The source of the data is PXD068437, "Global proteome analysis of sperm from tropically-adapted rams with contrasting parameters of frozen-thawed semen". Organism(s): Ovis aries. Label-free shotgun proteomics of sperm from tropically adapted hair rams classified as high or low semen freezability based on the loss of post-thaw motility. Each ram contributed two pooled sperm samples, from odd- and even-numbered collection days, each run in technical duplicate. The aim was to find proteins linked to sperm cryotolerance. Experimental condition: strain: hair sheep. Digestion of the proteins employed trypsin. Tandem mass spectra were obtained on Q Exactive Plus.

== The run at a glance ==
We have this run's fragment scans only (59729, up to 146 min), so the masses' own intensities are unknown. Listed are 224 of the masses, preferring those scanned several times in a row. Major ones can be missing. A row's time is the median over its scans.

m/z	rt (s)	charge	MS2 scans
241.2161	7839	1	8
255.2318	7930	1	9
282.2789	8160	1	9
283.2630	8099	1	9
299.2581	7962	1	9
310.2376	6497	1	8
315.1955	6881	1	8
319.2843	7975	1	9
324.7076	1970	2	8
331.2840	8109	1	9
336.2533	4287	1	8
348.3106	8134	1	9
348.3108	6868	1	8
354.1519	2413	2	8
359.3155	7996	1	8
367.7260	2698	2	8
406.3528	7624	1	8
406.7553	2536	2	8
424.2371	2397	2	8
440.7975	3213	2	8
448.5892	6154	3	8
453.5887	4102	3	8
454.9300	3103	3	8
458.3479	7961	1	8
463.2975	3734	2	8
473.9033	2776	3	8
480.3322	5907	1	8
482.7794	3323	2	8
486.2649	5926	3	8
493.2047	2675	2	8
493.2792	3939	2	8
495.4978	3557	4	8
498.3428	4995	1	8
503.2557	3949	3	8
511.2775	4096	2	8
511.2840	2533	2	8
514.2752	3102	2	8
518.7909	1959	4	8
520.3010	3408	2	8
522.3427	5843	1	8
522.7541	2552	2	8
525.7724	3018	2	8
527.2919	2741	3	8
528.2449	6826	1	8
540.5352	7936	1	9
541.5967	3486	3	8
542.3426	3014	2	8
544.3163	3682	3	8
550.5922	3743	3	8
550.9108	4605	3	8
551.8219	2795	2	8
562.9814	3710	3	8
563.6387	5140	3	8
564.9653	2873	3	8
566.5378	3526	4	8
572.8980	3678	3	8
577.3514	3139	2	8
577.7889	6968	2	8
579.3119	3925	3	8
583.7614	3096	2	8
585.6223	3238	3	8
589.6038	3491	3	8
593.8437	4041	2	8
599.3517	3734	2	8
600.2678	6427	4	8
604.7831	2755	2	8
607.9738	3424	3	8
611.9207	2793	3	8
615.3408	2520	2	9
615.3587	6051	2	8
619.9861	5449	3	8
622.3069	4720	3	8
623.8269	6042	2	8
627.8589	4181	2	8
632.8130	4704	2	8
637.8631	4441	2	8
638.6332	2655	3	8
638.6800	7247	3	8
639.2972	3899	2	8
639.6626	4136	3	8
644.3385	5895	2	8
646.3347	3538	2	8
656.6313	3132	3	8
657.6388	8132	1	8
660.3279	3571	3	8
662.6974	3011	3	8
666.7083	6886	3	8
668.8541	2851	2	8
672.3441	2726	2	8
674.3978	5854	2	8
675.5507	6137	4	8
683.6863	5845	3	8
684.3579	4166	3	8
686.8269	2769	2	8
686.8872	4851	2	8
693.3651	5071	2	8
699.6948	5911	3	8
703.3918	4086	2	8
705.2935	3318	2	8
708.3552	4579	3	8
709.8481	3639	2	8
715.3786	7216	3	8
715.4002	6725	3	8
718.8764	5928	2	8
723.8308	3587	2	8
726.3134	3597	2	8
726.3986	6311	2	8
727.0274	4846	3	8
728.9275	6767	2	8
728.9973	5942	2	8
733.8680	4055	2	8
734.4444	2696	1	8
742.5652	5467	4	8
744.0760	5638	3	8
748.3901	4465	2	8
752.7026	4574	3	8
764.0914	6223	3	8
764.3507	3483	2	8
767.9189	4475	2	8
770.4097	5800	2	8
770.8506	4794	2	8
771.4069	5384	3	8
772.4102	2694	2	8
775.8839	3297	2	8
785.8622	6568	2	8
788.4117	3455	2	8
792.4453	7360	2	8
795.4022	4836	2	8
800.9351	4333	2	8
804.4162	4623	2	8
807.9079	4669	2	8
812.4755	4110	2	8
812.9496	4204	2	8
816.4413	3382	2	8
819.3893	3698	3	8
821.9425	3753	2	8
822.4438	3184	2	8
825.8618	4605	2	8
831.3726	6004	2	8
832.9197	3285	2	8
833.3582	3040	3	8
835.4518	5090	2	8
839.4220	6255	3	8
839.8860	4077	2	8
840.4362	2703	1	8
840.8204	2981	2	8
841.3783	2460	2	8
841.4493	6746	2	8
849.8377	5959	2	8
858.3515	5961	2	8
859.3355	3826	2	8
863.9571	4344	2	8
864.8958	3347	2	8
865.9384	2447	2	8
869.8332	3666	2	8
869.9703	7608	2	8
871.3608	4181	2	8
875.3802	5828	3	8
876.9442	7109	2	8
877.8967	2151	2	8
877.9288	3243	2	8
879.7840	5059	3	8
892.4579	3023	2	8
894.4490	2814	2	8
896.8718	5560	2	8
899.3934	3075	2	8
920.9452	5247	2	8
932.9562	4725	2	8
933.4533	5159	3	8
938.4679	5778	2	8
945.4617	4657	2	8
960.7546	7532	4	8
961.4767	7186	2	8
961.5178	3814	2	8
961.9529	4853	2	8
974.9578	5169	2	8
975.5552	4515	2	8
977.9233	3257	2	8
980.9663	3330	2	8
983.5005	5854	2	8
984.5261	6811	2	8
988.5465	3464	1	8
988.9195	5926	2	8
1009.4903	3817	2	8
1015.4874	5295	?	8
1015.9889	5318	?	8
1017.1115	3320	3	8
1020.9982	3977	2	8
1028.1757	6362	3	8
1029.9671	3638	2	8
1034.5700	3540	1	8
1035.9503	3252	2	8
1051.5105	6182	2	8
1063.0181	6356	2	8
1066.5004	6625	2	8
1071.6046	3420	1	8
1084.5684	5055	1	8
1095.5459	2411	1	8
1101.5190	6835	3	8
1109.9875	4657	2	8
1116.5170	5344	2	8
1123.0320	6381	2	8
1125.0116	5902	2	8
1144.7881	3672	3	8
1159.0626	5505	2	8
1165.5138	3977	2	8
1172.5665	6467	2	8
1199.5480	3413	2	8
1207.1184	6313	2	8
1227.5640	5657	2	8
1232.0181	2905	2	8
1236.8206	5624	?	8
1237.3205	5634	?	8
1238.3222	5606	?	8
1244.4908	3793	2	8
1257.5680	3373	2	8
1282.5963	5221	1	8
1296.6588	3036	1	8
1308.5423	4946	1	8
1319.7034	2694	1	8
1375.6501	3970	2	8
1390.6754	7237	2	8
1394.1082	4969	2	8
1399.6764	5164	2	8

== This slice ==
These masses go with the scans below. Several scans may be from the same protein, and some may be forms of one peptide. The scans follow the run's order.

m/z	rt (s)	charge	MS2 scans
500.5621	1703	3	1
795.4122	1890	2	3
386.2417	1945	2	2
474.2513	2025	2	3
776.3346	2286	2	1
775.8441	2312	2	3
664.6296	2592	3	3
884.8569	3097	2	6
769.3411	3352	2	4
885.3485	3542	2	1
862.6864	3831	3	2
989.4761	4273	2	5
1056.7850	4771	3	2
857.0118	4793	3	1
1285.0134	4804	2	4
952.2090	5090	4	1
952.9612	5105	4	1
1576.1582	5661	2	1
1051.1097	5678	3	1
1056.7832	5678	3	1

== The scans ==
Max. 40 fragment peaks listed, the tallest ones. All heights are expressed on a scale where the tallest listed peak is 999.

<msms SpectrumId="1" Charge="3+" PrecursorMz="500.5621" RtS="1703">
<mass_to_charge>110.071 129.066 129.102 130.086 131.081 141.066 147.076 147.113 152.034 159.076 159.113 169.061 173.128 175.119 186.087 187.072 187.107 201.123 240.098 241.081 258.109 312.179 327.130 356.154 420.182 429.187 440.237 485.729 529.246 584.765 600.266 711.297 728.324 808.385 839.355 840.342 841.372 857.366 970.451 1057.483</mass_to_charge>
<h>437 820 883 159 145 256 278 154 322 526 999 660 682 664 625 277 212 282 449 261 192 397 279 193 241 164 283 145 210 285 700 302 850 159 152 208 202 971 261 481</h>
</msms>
Plausible peptides:
#1 GQEQSLEQC[Carbamidomethyl]QHR (0.99)
Source protein: Uncharacterized protein (JEQ12_001018, A0A836APE8)
Peak identities:
- y6, 857.37
- y5, 728.32
- y4, 600.27
- int(SL-28), 173.13
- y1, 175.12
- b2-17, 169.06
- b2, 186.09
- y8, 1057.48
- int(QE-18), 240.10
- imm(H), 110.07
- y2, 312.18
- y5-17, 711.30
- y9-17^2+, 584.77
- y3, 440.24
- int(SL), 201.12
- y7, 970.45
- y6-18^2+, 420.18
- y8^2+, 529.25
- y6-17, 840.34
- y5-17^2+, 356.15
- int(QE), 258.11
- y6^2+, 429.19
- y6-18, 839.36
- y7^2+, 485.73

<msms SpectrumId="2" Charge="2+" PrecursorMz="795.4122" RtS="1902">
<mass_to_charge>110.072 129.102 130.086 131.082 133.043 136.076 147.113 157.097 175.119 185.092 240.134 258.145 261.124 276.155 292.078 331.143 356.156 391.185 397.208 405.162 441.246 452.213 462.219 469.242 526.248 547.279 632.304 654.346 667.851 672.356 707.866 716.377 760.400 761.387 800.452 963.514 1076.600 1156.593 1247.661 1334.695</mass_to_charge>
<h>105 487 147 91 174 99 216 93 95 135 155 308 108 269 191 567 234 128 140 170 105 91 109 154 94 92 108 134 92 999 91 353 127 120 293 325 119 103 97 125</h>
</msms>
Plausible peptides:
#1 GTPSGNLYKPLADEK (0.99)
Source protein: Uncharacterized protein (JEQ12_001018, A0A836APE8)
Peak identities:
- y6, 672.36
- y1-18, 129.10
- y13^2+, 716.38
- y8, 963.51
- y2-18, 258.15
- y7, 800.45
- y2, 276.16
- int(PSGN), 356.16
- y1, 147.11
- int(PSGNL), 469.24
- y1-17, 130.09
- int(PLAD), 397.21
- int(PS), 185.09
- y6-18, 654.35
- y3, 391.19
- y12, 1334.70
- y9, 1076.60
- y4, 462.22
- int(PSGNLY), 632.30
- imm(Y), 136.08
- y11, 1247.66
- int(PLADE), 526.25
- int(PS-28), 157.10
- y12^2+, 667.85
- a2, 131.08
- y13-17^2+, 707.87

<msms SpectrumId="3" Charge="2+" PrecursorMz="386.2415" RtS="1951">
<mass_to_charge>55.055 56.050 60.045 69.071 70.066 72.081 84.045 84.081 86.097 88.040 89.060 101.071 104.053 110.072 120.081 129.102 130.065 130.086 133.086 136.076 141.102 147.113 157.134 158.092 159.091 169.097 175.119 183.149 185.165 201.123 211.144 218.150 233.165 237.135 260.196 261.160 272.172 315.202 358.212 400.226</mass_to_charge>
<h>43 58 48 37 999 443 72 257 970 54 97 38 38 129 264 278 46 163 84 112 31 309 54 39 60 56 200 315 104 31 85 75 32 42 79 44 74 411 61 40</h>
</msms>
Plausible peptides:
#1 PIFVPAK (0.85)
#2 FLPVPAK (0.05)
More than one peptide fits the precursor and some of the fragments.
Source protein: Uncharacterized protein (JEQ12_001018, A0A836APE8)
Peak identities (first sequence):
- imm(P), 70.07
- imm(L/I), 86.10
- imm(V), 72.08
- y3, 315.20
- a2, 183.15
- y1, 147.11
- y1-18, 129.10
- imm(F), 120.08
- imm(K-17), 84.08
- y1-17, 130.09
- b2, 211.14
- y2, 218.15
- b3, 358.21
- int(PA), 169.10
- int(IF), 261.16
- int(IF-28), 233.17
- int(PA-28), 141.10
- y2-17, 201.12

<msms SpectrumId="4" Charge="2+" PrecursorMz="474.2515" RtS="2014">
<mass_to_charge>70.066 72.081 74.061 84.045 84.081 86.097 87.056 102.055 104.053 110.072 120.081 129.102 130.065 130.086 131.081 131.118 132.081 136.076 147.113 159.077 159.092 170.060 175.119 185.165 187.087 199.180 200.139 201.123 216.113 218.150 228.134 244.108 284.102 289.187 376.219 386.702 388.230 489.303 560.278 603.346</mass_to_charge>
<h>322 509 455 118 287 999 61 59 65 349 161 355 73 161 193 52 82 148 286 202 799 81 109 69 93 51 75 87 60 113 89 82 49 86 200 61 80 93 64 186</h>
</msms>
Plausible peptides:
#1 TGWNLSAAK (0.99)
Source protein: Uncharacterized protein (JEQ12_001018, A0A836APE8)
Peak identities:
- imm(L/I), 86.10
- imm(W), 159.09
- a1, 74.06
- y1-18, 129.10
- imm(K-17), 84.08
- y1, 147.11
- b2, 159.08
- y4, 376.22
- a2, 131.08
- y6, 603.35
- y1-17, 130.09
- y2, 218.15
- y5, 489.30
- int(NL), 228.13
- y2-17, 201.12
- y3, 289.19
- int(GW), 244.11
- y2-18, 200.14
- imm(N), 87.06
- y7-17^2+, 386.70
- int(GW-28), 216.11

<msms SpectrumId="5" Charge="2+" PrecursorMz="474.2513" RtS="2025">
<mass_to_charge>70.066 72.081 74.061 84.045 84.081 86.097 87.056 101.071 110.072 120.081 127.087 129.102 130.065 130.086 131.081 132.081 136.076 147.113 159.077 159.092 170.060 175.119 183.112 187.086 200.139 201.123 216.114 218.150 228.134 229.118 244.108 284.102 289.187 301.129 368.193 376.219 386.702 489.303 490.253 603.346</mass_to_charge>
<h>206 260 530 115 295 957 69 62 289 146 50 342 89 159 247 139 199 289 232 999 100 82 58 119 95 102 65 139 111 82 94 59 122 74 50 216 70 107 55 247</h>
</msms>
Same precursor as scan 4 and at about the same time. Shared peaks include that scan's b2, y1, y2, y3, y4, y5 and y6.
Plausible peptides:
#1 TGWNLSAAK (0.99)
Source protein: Uncharacterized protein (JEQ12_001018, A0A836APE8)
Peak identities:
- imm(W), 159.09
- imm(L/I), 86.10
- a1, 74.06
- y1-18, 129.10
- imm(K-17), 84.08
- y1, 147.11
- a2, 131.08
- y6, 603.35
- b2, 159.08
- y4, 376.22
- y1-17, 130.09
- y2, 218.15
- y3, 289.19
- int(NL), 228.13
- y5, 489.30
- y2-17, 201.12
- y2-18, 200.14
- int(GW), 244.11
- int(WN), 301.13
- y7-17^2+, 386.70
- imm(N), 87.06
- int(GW-28), 216.11

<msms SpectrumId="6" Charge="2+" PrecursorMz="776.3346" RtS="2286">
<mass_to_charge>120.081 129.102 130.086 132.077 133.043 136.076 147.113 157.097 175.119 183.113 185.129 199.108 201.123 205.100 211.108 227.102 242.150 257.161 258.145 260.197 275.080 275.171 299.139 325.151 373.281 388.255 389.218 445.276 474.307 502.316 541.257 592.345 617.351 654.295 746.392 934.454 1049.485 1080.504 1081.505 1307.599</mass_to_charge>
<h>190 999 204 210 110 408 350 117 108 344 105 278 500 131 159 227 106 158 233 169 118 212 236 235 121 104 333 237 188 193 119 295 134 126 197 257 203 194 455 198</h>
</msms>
Plausible peptides:
#1 EVNC[Carbamidomethyl]N[Deamidated]GMEDELIK (0.99)
Source protein: Uncharacterized protein (JEQ12_001018, A0A836APE8)
Peak identities:
- y1-18, 129.10
- a2, 201.12
- y1, 147.11
- y8, 934.45
- b3-18, 325.15
- y1-17, 130.09
- y9, 1049.49
- y6, 746.39
- y2, 260.20
- b2-18, 211.11
- y5, 617.35
- y3, 373.28
- imm(C(cam)), 133.04

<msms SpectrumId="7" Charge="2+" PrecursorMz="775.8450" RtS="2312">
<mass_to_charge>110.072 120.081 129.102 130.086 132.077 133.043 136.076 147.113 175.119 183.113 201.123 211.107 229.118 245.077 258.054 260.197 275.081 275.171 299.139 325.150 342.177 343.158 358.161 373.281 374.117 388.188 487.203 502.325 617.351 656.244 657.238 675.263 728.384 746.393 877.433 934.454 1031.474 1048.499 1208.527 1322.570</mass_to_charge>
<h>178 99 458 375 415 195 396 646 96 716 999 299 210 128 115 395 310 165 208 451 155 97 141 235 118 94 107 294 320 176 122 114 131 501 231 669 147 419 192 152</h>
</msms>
Relative to scan 6, the neutral mass is about 0.98 Da lighter. Shared peaks include that scan's y1, y2, y3, y5, y6 and y8. Moved by the same mass: scan 6's y9 to 1048.50.
Plausible peptides:
#1 EVNC[Carbamidomethyl]NGMEDELIK (0.99)
Source protein: Uncharacterized protein (JEQ12_001018, A0A836APE8)
Peak identities:
- a2, 201.12
- y8, 934.45
- y1, 147.11
- y6, 746.39
- y1-18, 129.10
- b3-18, 325.15
- y9, 1048.50
- y2, 260.20
- y1-17, 130.09
- y5, 617.35
- int(NC[Carbamidomethyl]), 275.08
- b2-18, 211.11
- y4, 502.33
- y3, 373.28
- y7, 877.43
- b2, 229.12
- imm(C(cam)), 133.04
- y10, 1208.53
- b6-18, 656.24
- y11, 1322.57
- y9-17, 1031.47
- int(DEL), 358.16
- y6-18, 728.38
- int(ED), 245.08
- int(EDE), 374.12
- int(EDEL), 487.20
- b3, 343.16

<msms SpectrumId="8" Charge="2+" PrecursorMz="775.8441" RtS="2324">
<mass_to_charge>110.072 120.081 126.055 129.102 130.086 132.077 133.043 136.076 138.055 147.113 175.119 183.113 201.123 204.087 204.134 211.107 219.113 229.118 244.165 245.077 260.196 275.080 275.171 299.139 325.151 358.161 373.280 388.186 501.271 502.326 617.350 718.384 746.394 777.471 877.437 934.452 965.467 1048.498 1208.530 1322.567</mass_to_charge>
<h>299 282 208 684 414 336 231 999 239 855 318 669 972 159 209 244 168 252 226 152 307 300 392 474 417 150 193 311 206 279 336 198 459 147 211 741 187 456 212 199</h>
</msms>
The same precursor as scan 7 and at about the same time. Shared peaks include that scan's y4, y5, y6, y7, y8, y9, y10 and y11.
Plausible peptides:
#1 EVNC[Carbamidomethyl]NGMEDELIK (0.99)
Source protein: Uncharacterized protein (JEQ12_001018, A0A836APE8)
Peak identities:
- a2, 201.12
- y1, 147.11
- y8, 934.45
- y1-18, 129.10
- y6, 746.39
- y9, 1048.50
- b3-18, 325.15
- y1-17, 130.09
- y5, 617.35
- y2, 260.20
- int(NC[Carbamidomethyl]), 275.08
- y4, 502.33
- b2, 229.12
- b2-18, 211.11
- imm(C(cam)), 133.04
- y10, 1208.53
- y7, 877.44
- y11, 1322.57
- y3, 373.28
- int(ED), 245.08
- int(DEL), 358.16

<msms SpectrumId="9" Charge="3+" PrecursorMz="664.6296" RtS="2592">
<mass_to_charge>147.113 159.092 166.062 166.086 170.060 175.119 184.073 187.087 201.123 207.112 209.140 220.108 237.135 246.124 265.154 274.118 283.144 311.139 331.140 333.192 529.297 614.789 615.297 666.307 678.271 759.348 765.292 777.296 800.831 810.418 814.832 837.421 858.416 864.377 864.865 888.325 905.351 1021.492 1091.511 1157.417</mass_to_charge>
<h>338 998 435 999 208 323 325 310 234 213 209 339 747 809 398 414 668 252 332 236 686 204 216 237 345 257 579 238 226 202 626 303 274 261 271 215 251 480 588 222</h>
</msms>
Plausible peptides:
#1 SWGYHDC[Carbamidomethyl]NHKEDVVVF (0.90)
Source protein: Uncharacterized protein (JEQ12_001018, A0A836APE8)
Peak identities:
- y1, 166.09
- imm(W), 159.09
- a2, 246.12
- b13^2+, 814.83
- b12^2+, 765.29
- b2, 274.12
- y2, 265.15
- b3, 331.14
- b9, 1157.42
- y10-18^2+ 13C, 615.30
- y10-18^2+, 614.79

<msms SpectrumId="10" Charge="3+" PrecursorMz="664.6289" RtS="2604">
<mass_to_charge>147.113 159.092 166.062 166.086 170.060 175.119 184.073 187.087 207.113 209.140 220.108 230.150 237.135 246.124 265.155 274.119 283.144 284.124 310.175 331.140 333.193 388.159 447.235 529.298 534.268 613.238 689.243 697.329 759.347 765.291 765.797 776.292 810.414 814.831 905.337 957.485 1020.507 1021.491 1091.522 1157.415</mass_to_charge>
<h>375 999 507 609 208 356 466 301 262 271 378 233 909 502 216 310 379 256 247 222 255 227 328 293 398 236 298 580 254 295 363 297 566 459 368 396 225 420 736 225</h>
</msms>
The same precursor as scan 9 and at about the same time. Recurring here: scan 9's b2, b3, b9, b12^2+, b13^2+, y1 and y2.
Plausible peptides:
#1 SWGYHDC[Carbamidomethyl]NHKEDVVVF (0.90)
Source protein: Uncharacterized protein (JEQ12_001018, A0A836APE8)
Peak identities:
- imm(W), 159.09
- y1, 166.09
- a2, 246.12
- b13^2+, 814.83
- b12^2+ 13C, 765.80
- b2, 274.12
- b12^2+, 765.29
- b9, 1157.42
- b3, 331.14
- y2, 265.16

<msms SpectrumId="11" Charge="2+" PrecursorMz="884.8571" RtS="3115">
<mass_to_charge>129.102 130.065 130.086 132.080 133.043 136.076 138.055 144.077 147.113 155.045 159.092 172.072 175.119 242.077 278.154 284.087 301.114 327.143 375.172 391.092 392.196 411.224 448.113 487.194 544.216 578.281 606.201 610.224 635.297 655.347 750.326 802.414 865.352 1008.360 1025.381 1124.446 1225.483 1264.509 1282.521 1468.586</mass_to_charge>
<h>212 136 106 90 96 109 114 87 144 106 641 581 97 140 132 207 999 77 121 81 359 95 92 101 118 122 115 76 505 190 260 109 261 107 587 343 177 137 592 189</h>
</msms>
Plausible peptides:
#1 NGEWGTVC[Carbamidomethyl]DDGWNMK (0.99)
Source protein: Uncharacterized protein (JEQ12_001018, A0A836APE8)
Peak identities:
- b3, 301.11
- imm(W), 159.09
- y11, 1282.52
- y8, 1025.38
- b2, 172.07
- y5, 635.30
- y3, 392.20
- y9, 1124.45
- y7, 865.35
- y6, 750.33
- y1-18, 129.10
- b3-17, 284.09
- y12, 1468.59
- y1, 147.11
- y11-18, 1264.51
- y2, 278.15
- y4, 578.28
- y3-17, 375.17
- b5, 544.22
- y8-17, 1008.36
- b2-17, 155.05
- y1-17, 130.09
- b4, 487.19
- imm(C(cam)), 133.04
- int(C[Carbamidomethyl]DDG), 448.11
- a2, 144.08
- int(C[Carbamidomethyl]DD), 391.09

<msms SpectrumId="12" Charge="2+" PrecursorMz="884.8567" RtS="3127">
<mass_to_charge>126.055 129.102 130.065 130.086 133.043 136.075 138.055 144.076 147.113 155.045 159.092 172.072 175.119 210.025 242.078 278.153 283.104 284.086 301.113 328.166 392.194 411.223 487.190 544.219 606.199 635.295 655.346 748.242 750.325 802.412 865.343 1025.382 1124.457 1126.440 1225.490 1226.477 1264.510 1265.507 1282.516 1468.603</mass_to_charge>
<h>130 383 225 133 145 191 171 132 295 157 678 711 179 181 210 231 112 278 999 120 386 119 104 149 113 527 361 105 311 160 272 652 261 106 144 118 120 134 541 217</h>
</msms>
The same precursor as scan 11 and at about the same time. Shared peaks include scan 11's y3, y5, y6, y7, y8, y9, y11 and y12.
Plausible peptides:
#1 NGEWGTVC[Carbamidomethyl]DDGWNMK (0.99)
Source protein: Uncharacterized protein (JEQ12_001018, A0A836APE8)
Peak identities:
- b3, 301.11
- b2, 172.07
- imm(W), 159.09
- y8, 1025.38
- y11, 1282.52
- y5, 635.30
- y3, 392.19
- y1-18, 129.10
- y6, 750.33
- y1, 147.11
- b3-17, 284.09
- y7, 865.34
- y9, 1124.46
- y2, 278.15
- y12, 1468.60
- b2-17, 155.05
- b5, 544.22
- imm(C(cam)), 133.04
- y10, 1225.49
- y11-17, 1265.51
- y1-17, 130.09
- a2, 144.08
- y11-18, 1264.51
- b3-18, 283.10
- b4, 487.19

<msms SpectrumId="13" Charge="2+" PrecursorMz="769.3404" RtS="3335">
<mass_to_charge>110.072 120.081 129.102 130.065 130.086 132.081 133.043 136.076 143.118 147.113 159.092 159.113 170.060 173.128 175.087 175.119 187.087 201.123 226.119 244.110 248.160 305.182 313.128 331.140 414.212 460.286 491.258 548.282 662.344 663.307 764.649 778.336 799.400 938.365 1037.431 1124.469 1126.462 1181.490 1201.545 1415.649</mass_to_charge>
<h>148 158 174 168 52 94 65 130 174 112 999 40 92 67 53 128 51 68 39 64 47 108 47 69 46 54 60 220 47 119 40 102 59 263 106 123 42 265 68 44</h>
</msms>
Plausible peptides:
#1 GIWGSVC[Carbamidomethyl]DDGWGTK (0.99)
Source protein: Uncharacterized protein (JEQ12_001018, A0A836APE8)
Peak identities:
- imm(W), 159.09
- y11, 1181.49
- y8, 938.37
- y5, 548.28
- a2, 143.12
- y1-18, 129.10
- y10, 1124.47
- y6, 663.31
- y1, 147.11
- y3, 305.18
- y9, 1037.43
- y7, 778.34
- int(WGS), 331.14
- imm(C(cam)), 133.04
- int(WG), 244.11
- y4, 491.26
- y1-17, 130.09
- int(WGS-18), 313.13
- y2, 248.16
- b4, 414.21

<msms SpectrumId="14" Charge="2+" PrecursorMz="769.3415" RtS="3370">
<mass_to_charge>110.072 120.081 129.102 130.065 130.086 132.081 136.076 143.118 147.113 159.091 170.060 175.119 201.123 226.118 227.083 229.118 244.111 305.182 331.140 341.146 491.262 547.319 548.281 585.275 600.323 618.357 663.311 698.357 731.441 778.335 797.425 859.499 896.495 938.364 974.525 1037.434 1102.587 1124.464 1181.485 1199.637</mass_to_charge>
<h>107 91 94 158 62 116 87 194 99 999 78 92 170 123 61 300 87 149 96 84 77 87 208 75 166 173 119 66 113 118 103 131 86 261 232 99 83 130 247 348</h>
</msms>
Same precursor as scan 13. Recurring here: that scan's y4, y5, y6, y7, y8, y9, y10 and y11.
Plausible peptides:
#1 GIWGSVC[Carbamidomethyl]DDGWGTK (0.99)
Source protein: Uncharacterized protein (JEQ12_001018, A0A836APE8)
Peak identities:
- imm(W), 159.09
- y8, 938.36
- y11, 1181.49
- y5, 548.28
- a2, 143.12
- y3, 305.18
- y10, 1124.46
- y6, 663.31
- y7, 778.34
- y1, 147.11
- y9, 1037.43
- int(WGS), 331.14
- y1-18, 129.10
- y4, 491.26
- y1-17, 130.09

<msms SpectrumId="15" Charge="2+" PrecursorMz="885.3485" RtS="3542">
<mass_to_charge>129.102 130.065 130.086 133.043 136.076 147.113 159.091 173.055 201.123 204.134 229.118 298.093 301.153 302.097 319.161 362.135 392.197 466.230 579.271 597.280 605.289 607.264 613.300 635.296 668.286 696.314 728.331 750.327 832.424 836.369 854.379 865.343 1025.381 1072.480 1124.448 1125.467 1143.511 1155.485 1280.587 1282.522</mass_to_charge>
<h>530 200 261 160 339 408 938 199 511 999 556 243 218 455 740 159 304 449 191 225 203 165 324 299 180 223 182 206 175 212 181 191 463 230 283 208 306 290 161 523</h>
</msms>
Against scan 11, this peptide measures about 0.98 Da heavier. The peaks in common include that scan's y1, y3, y5, y6, y7, y8, y9 and y11. Moved by the same mass: that scan's b2 to 173.06, b3 to 302.10.
Plausible peptides:
#1 N[Deamidated]GEWGTVC[Carbamidomethyl]DDGWNMK (0.98)
Source protein: Uncharacterized protein (JEQ12_001018, A0A836APE8)
Peak identities:
- imm(W), 159.09
- y1-18, 129.10
- y11, 1282.52
- y8, 1025.38
- b3, 302.10
- y1, 147.11
- y3, 392.20
- y5, 635.30
- y9, 1124.45
- y1-17, 130.09
- y6, 750.33
- b2, 173.06
- y7, 865.34
- imm(C(cam)), 133.04

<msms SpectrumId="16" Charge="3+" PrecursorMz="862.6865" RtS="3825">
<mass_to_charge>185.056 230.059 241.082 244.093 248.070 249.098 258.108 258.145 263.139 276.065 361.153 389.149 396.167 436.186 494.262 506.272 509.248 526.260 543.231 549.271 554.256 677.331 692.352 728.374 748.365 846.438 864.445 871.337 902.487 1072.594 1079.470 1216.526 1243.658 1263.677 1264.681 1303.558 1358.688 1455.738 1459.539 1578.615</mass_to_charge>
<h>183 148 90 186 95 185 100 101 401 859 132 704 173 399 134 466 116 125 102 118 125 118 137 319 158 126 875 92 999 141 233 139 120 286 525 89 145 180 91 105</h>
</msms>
Plausible peptides:
#1 C[Carbamidomethyl]DLLEDVYDC[Carbamidomethyl]SHSEDAGAIC[Carbamidomethyl]EK (0.99)
Source protein: Uncharacterized protein (JEQ12_001018, A0A836APE8)
Peak identities:
- b2, 276.07
- b3, 389.15
- y3, 436.19
- y10, 1079.47
- int(DAG), 244.09
- y7, 748.37
- y11, 1216.53
- a3, 361.15
- y4, 549.27
- y6, 677.33
- y14, 1578.62
- y2-18, 258.15
- a2, 248.07
- y15^2+, 871.34
- y12, 1303.56

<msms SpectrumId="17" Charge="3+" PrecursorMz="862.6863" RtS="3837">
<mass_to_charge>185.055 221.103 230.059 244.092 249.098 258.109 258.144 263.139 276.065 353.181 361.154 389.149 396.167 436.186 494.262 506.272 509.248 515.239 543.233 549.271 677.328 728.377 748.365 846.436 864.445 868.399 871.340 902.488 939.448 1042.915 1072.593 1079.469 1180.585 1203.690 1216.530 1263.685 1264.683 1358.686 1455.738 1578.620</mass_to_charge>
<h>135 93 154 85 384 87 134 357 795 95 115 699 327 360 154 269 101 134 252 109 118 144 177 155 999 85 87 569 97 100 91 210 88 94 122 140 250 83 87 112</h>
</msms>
The same precursor as scan 16 and at about the same time. Shared peaks include scan 16's y3, y4, y6, y7, y10, y11, y14 and y15^2+.
Plausible peptides:
#1 C[Carbamidomethyl]DLLEDVYDC[Carbamidomethyl]SHSEDAGAIC[Carbamidomethyl]EK (0.99)
Source protein: Uncharacterized protein (JEQ12_001018, A0A836APE8)
Peak identities:
- b2, 276.07
- b3, 389.15
- y3, 436.19
- y10, 1079.47
- y7, 748.37
- y2-18, 258.14
- y11, 1216.53
- y6, 677.33
- a3, 361.15
- y14, 1578.62
- y4, 549.27
- y18^2+, 1042.92
- y15^2+, 871.34
- int(DAG), 244.09

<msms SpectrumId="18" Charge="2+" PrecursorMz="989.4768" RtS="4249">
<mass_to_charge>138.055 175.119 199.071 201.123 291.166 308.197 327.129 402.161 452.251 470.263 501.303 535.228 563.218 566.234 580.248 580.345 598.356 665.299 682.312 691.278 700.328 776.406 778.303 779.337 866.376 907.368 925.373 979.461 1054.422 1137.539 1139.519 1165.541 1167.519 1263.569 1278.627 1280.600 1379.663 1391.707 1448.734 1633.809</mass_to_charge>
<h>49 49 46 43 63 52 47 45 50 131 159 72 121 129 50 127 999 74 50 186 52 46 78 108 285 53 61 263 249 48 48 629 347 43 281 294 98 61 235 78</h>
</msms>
Plausible peptides:
#1 DTQGQGLIWLSNVSC[Carbamidomethyl]SGR (0.99)
Source protein: Uncharacterized protein (JEQ12_001018, A0A836APE8)
Peak identities:
- y10, 1165.54
- y8, 866.38
- y11, 1278.63
- y9, 979.46
- y13, 1448.73
- y5, 566.23
- y15, 1633.81
- y6, 665.30
- y12, 1391.71
- b7, 700.33
- b7-18, 682.31
- y1, 175.12
- b3-18, 327.13
- b2-18, 199.07
- b4, 402.16
- int(LS), 201.12

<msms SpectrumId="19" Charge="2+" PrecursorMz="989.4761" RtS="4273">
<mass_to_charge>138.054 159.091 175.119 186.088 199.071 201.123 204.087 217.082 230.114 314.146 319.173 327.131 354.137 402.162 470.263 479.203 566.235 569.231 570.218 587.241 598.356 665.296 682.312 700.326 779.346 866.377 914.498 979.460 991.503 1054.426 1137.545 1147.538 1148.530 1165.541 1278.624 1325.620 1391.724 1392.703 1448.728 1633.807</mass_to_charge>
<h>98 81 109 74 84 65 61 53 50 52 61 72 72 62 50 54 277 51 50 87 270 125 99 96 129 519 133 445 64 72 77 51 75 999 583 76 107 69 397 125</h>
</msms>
The same precursor as scan 18 and at about the same time. Recurring here: scan 18's y5, y6, y8, y9, y10, y11, y13 and y15.
Plausible peptides:
#1 DTQGQGLIWLSNVSC[Carbamidomethyl]SGR (0.99)
Source protein: Uncharacterized protein (JEQ12_001018, A0A836APE8)
Peak identities:
- y10, 1165.54
- y11, 1278.62
- y8, 866.38
- y9, 979.46
- y13, 1448.73
- y5, 566.24
- y7, 779.35
- y15, 1633.81
- y6, 665.30
- y1, 175.12
- b7-18, 682.31
- b7, 700.33
- b6, 587.24
- b2-18, 199.07
- imm(W), 159.09
- int(QG), 186.09
- b3-18, 327.13
- int(LS), 201.12
- b4, 402.16
- y3, 319.17
- y4, 479.20
- b2, 217.08
- int(QGQ), 314.15
- y10-18, 1147.54
- b6-18, 569.23
- int(TQ), 230.11
- b6-17, 570.22

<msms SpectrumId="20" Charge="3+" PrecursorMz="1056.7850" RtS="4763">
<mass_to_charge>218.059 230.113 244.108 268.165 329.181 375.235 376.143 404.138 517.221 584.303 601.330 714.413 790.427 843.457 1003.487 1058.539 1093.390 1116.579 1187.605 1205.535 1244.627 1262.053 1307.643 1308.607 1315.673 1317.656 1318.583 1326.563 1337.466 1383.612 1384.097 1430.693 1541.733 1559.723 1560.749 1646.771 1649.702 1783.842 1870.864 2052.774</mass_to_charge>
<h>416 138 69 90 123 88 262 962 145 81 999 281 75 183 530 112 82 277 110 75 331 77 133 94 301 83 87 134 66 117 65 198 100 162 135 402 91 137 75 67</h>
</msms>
Plausible peptides:
#1 C[Carbamidomethyl]GWLEDVYDC[Carbamidomethyl]SHSEDAGAIC[Carbamidomethyl]EIPETVR (0.99)
Source protein: Uncharacterized protein (JEQ12_001018, A0A836APE8)
Peak identities:
- y5, 601.33
- b3, 404.14
- y8, 1003.49
- b2, 218.06
- y15, 1646.77
- y11, 1244.63
- y12, 1315.67
- y6, 714.41
- y9, 1116.58
- a3, 376.14
- y13, 1430.69
- y7, 843.46
- y14, 1559.72
- b4, 517.22
- y16, 1783.84
- y23^2+, 1326.56
- y10, 1187.61
- y14-18, 1541.73
- y3, 375.24
- y5-17, 584.30
- y22^2+, 1262.05
- y17, 1870.86
- int(GW), 244.11
- b18, 2052.77

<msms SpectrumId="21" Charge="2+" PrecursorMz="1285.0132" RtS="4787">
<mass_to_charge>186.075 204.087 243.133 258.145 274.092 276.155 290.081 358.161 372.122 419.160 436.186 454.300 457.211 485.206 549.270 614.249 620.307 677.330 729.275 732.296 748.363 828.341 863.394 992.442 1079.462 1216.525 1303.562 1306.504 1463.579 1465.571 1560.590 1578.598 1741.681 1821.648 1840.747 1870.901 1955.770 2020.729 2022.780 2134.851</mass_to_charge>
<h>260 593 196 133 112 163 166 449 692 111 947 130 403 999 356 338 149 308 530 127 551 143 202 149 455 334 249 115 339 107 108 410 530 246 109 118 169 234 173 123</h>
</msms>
Against scan 17, this peptide measures about 17.03 Da lighter. The peaks in common include scan 17's y3, y4, y6, y7, y10, y11 and y14. Shifted by that mass: that scan's b3 to 372.12.
Plausible peptides:
#1 C[Pyro-carbamidomethyl]DLLEDVYDC[Carbamidomethyl]SHSEDAGAIC[Carbamidomethyl]EK (0.70)
Source protein: Uncharacterized protein (JEQ12_001018, A0A836APE8), if the peptide is right
Peak identities:
- b4, 485.21
- y3, 436.19
- b3, 372.12
- y7, 748.36
- b6, 729.28
- y15, 1741.68
- y10, 1079.46
- int(LED), 358.16
- y14, 1578.60
- a4, 457.21
- y4, 549.27
- y13, 1463.58
- b5, 614.25
- y11, 1216.53
- y6, 677.33
- y12, 1303.56
- b15, 1821.65
- b18, 2020.73
- y8, 863.39
- int(LE), 243.13
- y17, 1955.77
- int(C[Carbamidomethyl]E), 290.08
- y2, 276.16
- y5, 620.31
- y9, 992.44
- b7, 828.34
- y2-18, 258.15
- y13^2+, 732.30
- y3-17, 419.16
- y16, 1840.75
- y14-18, 1560.59

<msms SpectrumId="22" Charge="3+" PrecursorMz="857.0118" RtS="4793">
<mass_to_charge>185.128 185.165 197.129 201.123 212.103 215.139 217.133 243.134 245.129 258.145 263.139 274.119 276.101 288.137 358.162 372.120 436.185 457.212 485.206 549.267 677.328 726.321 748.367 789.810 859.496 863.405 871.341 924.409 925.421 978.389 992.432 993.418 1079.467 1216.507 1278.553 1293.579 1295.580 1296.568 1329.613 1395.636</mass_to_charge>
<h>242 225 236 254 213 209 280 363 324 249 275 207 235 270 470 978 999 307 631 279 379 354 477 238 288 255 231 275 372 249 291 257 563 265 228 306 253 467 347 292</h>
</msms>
Relative to scan 17, the neutral mass is about 17.02 Da lighter. Shared peaks include scan 17's y3, y4, y6, y7, y10 and y15^2+. Shifted by that mass: that scan's b3 to 372.12.
Plausible peptides:
#1 C[Pyro-carbamidomethyl]DLLEDVYDC[Carbamidomethyl]SHSEDAGAIC[Carbamidomethyl]EK (0.70)
Source protein: Uncharacterized protein (JEQ12_001018, A0A836APE8), if the peptide is right
Peak identities:
- y3, 436.19
- b3, 372.12
- b4, 485.21
- y10, 1079.47
- y7, 748.37
- int(LED), 358.16
- y6, 677.33
- int(LE), 243.13
- a4, 457.21
- y9, 992.43
- y4, 549.27
- int(VY), 263.14
- y2-18, 258.15
- y17^2+, 978.39
- int(AI), 185.13
- y14^2+, 789.81
- y15^2+, 871.34
- int(LE-28), 215.14

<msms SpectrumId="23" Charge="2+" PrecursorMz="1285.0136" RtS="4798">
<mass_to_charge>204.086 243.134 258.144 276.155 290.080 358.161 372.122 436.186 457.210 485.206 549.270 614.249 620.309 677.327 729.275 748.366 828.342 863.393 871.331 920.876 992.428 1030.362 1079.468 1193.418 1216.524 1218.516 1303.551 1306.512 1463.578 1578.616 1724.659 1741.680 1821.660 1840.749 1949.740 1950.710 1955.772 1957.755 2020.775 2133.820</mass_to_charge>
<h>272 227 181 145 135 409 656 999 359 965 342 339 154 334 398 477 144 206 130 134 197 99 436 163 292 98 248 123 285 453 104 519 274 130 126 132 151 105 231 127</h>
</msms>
Relative to scan 17, the neutral mass is about 17.02 Da lighter. Recurring here: that scan's y3, y4, y6, y7, y10, y11 and y14. Shifted by that mass: scan 17's b3 to 372.12.
Plausible peptides:
#1 C[Pyro-carbamidomethyl]DLLEDVYDC[Carbamidomethyl]SHSEDAGAIC[Carbamidomethyl]EK (0.70)
Source protein: Uncharacterized protein (JEQ12_001018, A0A836APE8), if the peptide is right
Peak identities:
- y3, 436.19
- b4, 485.21
- b3, 372.12
- y15, 1741.68
- y7, 748.37
- y14, 1578.62
- y10, 1079.47
- int(LED), 358.16
- b6, 729.28
- a4, 457.21
- y4, 549.27
- b5, 614.25
- y6, 677.33
- y11, 1216.52
- y13, 1463.58
- b15, 1821.66
- y12, 1303.55
- int(LE), 243.13
- y8, 863.39
- y9, 992.43
- y2-18, 258.14
- y5, 620.31
- y17, 1955.77
- y2, 276.16
- b7, 828.34
- int(C[Carbamidomethyl]E), 290.08
- y16^2+, 920.88
- y16, 1840.75
- b19, 2133.82
- y15-17, 1724.66

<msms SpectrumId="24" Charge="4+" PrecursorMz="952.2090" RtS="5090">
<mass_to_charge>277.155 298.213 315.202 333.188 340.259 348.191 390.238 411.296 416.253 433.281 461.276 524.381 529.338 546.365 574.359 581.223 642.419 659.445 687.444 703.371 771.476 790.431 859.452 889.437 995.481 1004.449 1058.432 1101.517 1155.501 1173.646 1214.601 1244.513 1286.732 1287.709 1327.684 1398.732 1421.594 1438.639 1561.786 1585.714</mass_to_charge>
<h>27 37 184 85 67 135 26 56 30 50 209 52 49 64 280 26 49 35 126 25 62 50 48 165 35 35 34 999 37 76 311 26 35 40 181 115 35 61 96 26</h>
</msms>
Plausible peptides:
#1 GIWGSVC[Carbamidomethyl]DDGWGTKEEQVVC[Carbamidomethyl]QQLGC[Carbamidomethyl]GKPIFVPAK (0.60)
Source protein: Uncharacterized protein (JEQ12_001018, A0A836APE8), if the peptide is right
Peak identities:
- y3, 315.20
- y11, 1173.65
- y7, 771.48
- y12, 1286.73
Probably mixed in: LLIYAILPDGEVVGDSAR/2 at m/z 951.02, with y3 333.19, b3 340.26, b5 574.36, b6 687.44, y7 703.37, y9 889.44, y11 1101.52, y12 1214.60, y13 1327.68, y14 1398.73, y15 1561.79

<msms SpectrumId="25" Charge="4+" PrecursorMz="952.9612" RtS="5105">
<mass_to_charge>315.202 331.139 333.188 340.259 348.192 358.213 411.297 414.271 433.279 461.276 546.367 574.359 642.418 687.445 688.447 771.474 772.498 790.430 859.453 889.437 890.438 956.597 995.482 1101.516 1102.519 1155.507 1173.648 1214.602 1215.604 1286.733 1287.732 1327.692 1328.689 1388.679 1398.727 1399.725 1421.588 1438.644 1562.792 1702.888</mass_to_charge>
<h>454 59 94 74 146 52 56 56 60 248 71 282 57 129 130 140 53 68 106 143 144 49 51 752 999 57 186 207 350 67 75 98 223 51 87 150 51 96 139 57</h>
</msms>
Plausible peptides:
#1 GIWGSVC[Carbamidomethyl]DDGWGTKEEQVVC[Carbamidomethyl]QQLGC[Carbamidomethyl]GKPIFVPAK with an M+3 precursor (0.60)
Source protein: Uncharacterized protein (JEQ12_001018, A0A836APE8), if the peptide is right
Peak identities:
- y29^3+, 1102.52
- y3, 315.20
- y11, 1173.65
- y25-18^2+, 1399.73
- y7, 771.47
- y12 13C, 1287.73
- y12, 1286.73
- int(WGS), 331.14
- y15, 1702.89
- y4, 414.27
- int(PIF), 358.21
- y9, 956.60

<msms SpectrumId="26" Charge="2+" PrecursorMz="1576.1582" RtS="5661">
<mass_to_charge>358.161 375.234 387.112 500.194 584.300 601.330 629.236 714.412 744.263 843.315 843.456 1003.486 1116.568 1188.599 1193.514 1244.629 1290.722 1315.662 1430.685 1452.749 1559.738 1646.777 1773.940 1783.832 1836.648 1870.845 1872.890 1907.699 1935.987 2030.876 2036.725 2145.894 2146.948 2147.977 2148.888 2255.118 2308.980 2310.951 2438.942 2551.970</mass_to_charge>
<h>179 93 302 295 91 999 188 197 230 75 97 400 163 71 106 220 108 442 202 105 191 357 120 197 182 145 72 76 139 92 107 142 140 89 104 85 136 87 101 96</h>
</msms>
Against scan 20, this peptide measures about 17.03 Da lighter. Recurring here: scan 20's y9, y11, y12, y13, y14, y15, y16 and y17. Moved by the same mass: scan 20's b3 to 387.11, b4 to 500.19.
Plausible peptides:
#1 C[Pyro-carbamidomethyl]GWLEDVYDC[Carbamidomethyl]SHSEDAGAIC[Carbamidomethyl]EIPETVR (0.70)
Source protein: Uncharacterized protein (JEQ12_001018, A0A836APE8), if the peptide is right
Peak identities:
- y5, 601.33
- y12, 1315.66
- y8, 1003.49
- y15, 1646.78
- b3, 387.11
- b4, 500.19
- b6, 744.26
- y11, 1244.63
- y13, 1430.69
- y6, 714.41
- y16, 1783.83
- y14, 1559.74
- b5, 629.24
- b15, 1836.65
- int(LED), 358.16
- y9, 1116.57
- y17, 1870.85
- y19, 2145.89
- y20, 2308.98
- y7, 843.46
- y3, 375.23
- y18, 2030.88
- y5-17, 584.30
- b16, 1907.70

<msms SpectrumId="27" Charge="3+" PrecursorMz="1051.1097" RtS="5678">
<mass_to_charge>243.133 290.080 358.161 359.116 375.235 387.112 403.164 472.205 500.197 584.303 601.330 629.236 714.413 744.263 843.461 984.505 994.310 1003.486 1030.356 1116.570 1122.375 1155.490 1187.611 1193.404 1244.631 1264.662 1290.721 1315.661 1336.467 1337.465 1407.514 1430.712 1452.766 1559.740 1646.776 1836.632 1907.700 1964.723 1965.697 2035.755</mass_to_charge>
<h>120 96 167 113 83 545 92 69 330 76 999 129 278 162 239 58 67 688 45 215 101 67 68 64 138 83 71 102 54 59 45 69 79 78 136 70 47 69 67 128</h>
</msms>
Relative to scan 20, this peptide measures about 17.03 Da lighter. Recurring here: scan 20's y8, y9, y10, y11, y12, y13, y14 and y15. Moved by the same mass: that scan's b3 to 387.11, b4 to 500.20, b18 to 2035.76.
Plausible peptides:
#1 C[Pyro-carbamidomethyl]GWLEDVYDC[Carbamidomethyl]SHSEDAGAIC[Carbamidomethyl]EIPETVR (0.70)
Source protein: Uncharacterized protein (JEQ12_001018, A0A836APE8), if the peptide is right
Peak identities:
- y5, 601.33
- y8, 1003.49
- b3, 387.11
- b4, 500.20
- y6, 714.41
- y7, 843.46
- y9, 1116.57
- int(LED), 358.16
- b6, 744.26
- y11, 1244.63
- y15, 1646.78
- b5, 629.24
- b18, 2035.76
- int(LE), 243.13
- a3, 359.12
- y12, 1315.66
- int(C[Carbamidomethyl]E), 290.08
- int(IC[Carbamidomethyl]E), 403.16
- y3, 375.24
- y14, 1559.74
- y5-17, 584.30
- b15, 1836.63
- b17, 1964.72
- a4, 472.21
- y13, 1430.71
- y10, 1187.61
- b16, 1907.70

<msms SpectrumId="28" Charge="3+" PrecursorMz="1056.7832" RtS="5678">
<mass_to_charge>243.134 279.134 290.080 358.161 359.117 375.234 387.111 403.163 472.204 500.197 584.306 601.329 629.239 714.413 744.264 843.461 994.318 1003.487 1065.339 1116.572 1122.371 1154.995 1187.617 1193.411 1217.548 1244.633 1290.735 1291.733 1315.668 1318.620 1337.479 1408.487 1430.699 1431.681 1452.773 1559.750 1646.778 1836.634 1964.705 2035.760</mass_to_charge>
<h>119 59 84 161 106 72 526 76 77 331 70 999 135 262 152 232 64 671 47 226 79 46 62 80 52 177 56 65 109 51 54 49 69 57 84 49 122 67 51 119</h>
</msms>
The same precursor as scan 20, but 15 min later. The peaks in common include scan 20's y8, y9, y10, y11, y12, y13, y14 and y15.
Plausible peptides:
#1 C[Carbamidomethyl]GWLEDVYDC[Carbamidomethyl]SHSEDAGAIC[Carbamidomethyl]EIPETVR (0.99)
Source protein: Uncharacterized protein (JEQ12_001018, A0A836APE8)
Peak identities:
- y5, 601.33
- y8, 1003.49
- y6, 714.41
- y7, 843.46
- y9, 1116.57
- y11, 1244.63
- int(LED), 358.16
- y15, 1646.78
- int(LE), 243.13
- y12, 1315.67
- int(C[Carbamidomethyl]E), 290.08
- int(IC[Carbamidomethyl]E), 403.16
- y3, 375.23
- y5-17, 584.31
- y13, 1430.70
- y10, 1187.62
- y14, 1559.75
- y20^2+, 1155.00

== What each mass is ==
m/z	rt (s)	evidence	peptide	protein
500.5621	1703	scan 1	GQEQSLEQC[Carbamidomethyl]QHR	Uncharacterized protein (A0A836APE8)
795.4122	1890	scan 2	GTPSGNLYKPLADEK	Uncharacterized protein (A0A836APE8)
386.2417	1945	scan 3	PIFVPAK	Uncharacterized protein (A0A836APE8)
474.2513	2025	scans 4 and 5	TGWNLSAAK	Uncharacterized protein (A0A836APE8)
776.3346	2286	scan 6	EVNC[Carbamidomethyl]N[Deamidated]GMEDELIK	Uncharacterized protein (A0A836APE8)
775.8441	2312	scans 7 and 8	EVNC[Carbamidomethyl]NGMEDELIK	Uncharacterized protein (A0A836APE8)
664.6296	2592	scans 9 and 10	SWGYHDC[Carbamidomethyl]NHKEDVVVF	Uncharacterized protein (A0A836APE8)
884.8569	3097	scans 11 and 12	NGEWGTVC[Carbamidomethyl]DDGWNMK	Uncharacterized protein (A0A836APE8)
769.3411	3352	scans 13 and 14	GIWGSVC[Carbamidomethyl]DDGWGTK	Uncharacterized protein (A0A836APE8)
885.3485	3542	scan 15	N[Deamidated]GEWGTVC[Carbamidomethyl]DDGWNMK	Uncharacterized protein (A0A836APE8)
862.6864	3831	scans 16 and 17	C[Carbamidomethyl]DLLEDVYDC[Carbamidomethyl]SHSEDAGAIC[Carbamidomethyl]EK	Uncharacterized protein (A0A836APE8)
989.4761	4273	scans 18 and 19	DTQGQGLIWLSNVSC[Carbamidomethyl]SGR	Uncharacterized protein (A0A836APE8)
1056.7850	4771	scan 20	C[Carbamidomethyl]GWLEDVYDC[Carbamidomethyl]SHSEDAGAIC[Carbamidomethyl]EIPETVR	Uncharacterized protein (A0A836APE8)
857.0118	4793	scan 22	C[Pyro-carbamidomethyl]DLLEDVYDC[Carbamidomethyl]SHSEDAGAIC[Carbamidomethyl]EK (uncertain)	Uncharacterized protein (A0A836APE8), if the peptide is right
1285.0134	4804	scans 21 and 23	C[Pyro-carbamidomethyl]DLLEDVYDC[Carbamidomethyl]SHSEDAGAIC[Carbamidomethyl]EK (uncertain)	Uncharacterized protein (A0A836APE8), if the peptide is right
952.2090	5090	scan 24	GIWGSVC[Carbamidomethyl]DDGWGTKEEQVVC[Carbamidomethyl]QQLGC[Carbamidomethyl]GKPIFVPAK (uncertain)	Uncharacterized protein (A0A836APE8), if the peptide is right
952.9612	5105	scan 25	GIWGSVC[Carbamidomethyl]DDGWGTKEEQVVC[Carbamidomethyl]QQLGC[Carbamidomethyl]GKPIFVPAK with an M+3 precursor (uncertain)	Uncharacterized protein (A0A836APE8), if the peptide is right
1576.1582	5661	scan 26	C[Pyro-carbamidomethyl]GWLEDVYDC[Carbamidomethyl]SHSEDAGAIC[Carbamidomethyl]EIPETVR (uncertain)	Uncharacterized protein (A0A836APE8), if the peptide is right
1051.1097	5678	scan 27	C[Pyro-carbamidomethyl]GWLEDVYDC[Carbamidomethyl]SHSEDAGAIC[Carbamidomethyl]EIPETVR (uncertain)	Uncharacterized protein (A0A836APE8), if the peptide is right
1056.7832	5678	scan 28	C[Carbamidomethyl]GWLEDVYDC[Carbamidomethyl]SHSEDAGAIC[Carbamidomethyl]EIPETVR	Uncharacterized protein (A0A836APE8)

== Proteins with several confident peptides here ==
- Scans 1, 2, 3, 4, 5, 6, 7, 8, 9, 10, 11, 12, 13, 14, 15, 16, 17, 18, 19, 20 and 28: 11 peptides of Uncharacterized protein (JEQ12_001018, A0A836APE8). These scans cover residues 80-94, 110-124, 144-165, 239-278, 304-312, 333-350, 402-415, 429-435 and 456-483 of its 1591 residues. Scans 21, 22, 23, 24, 25, 26 and 27 may belong here too.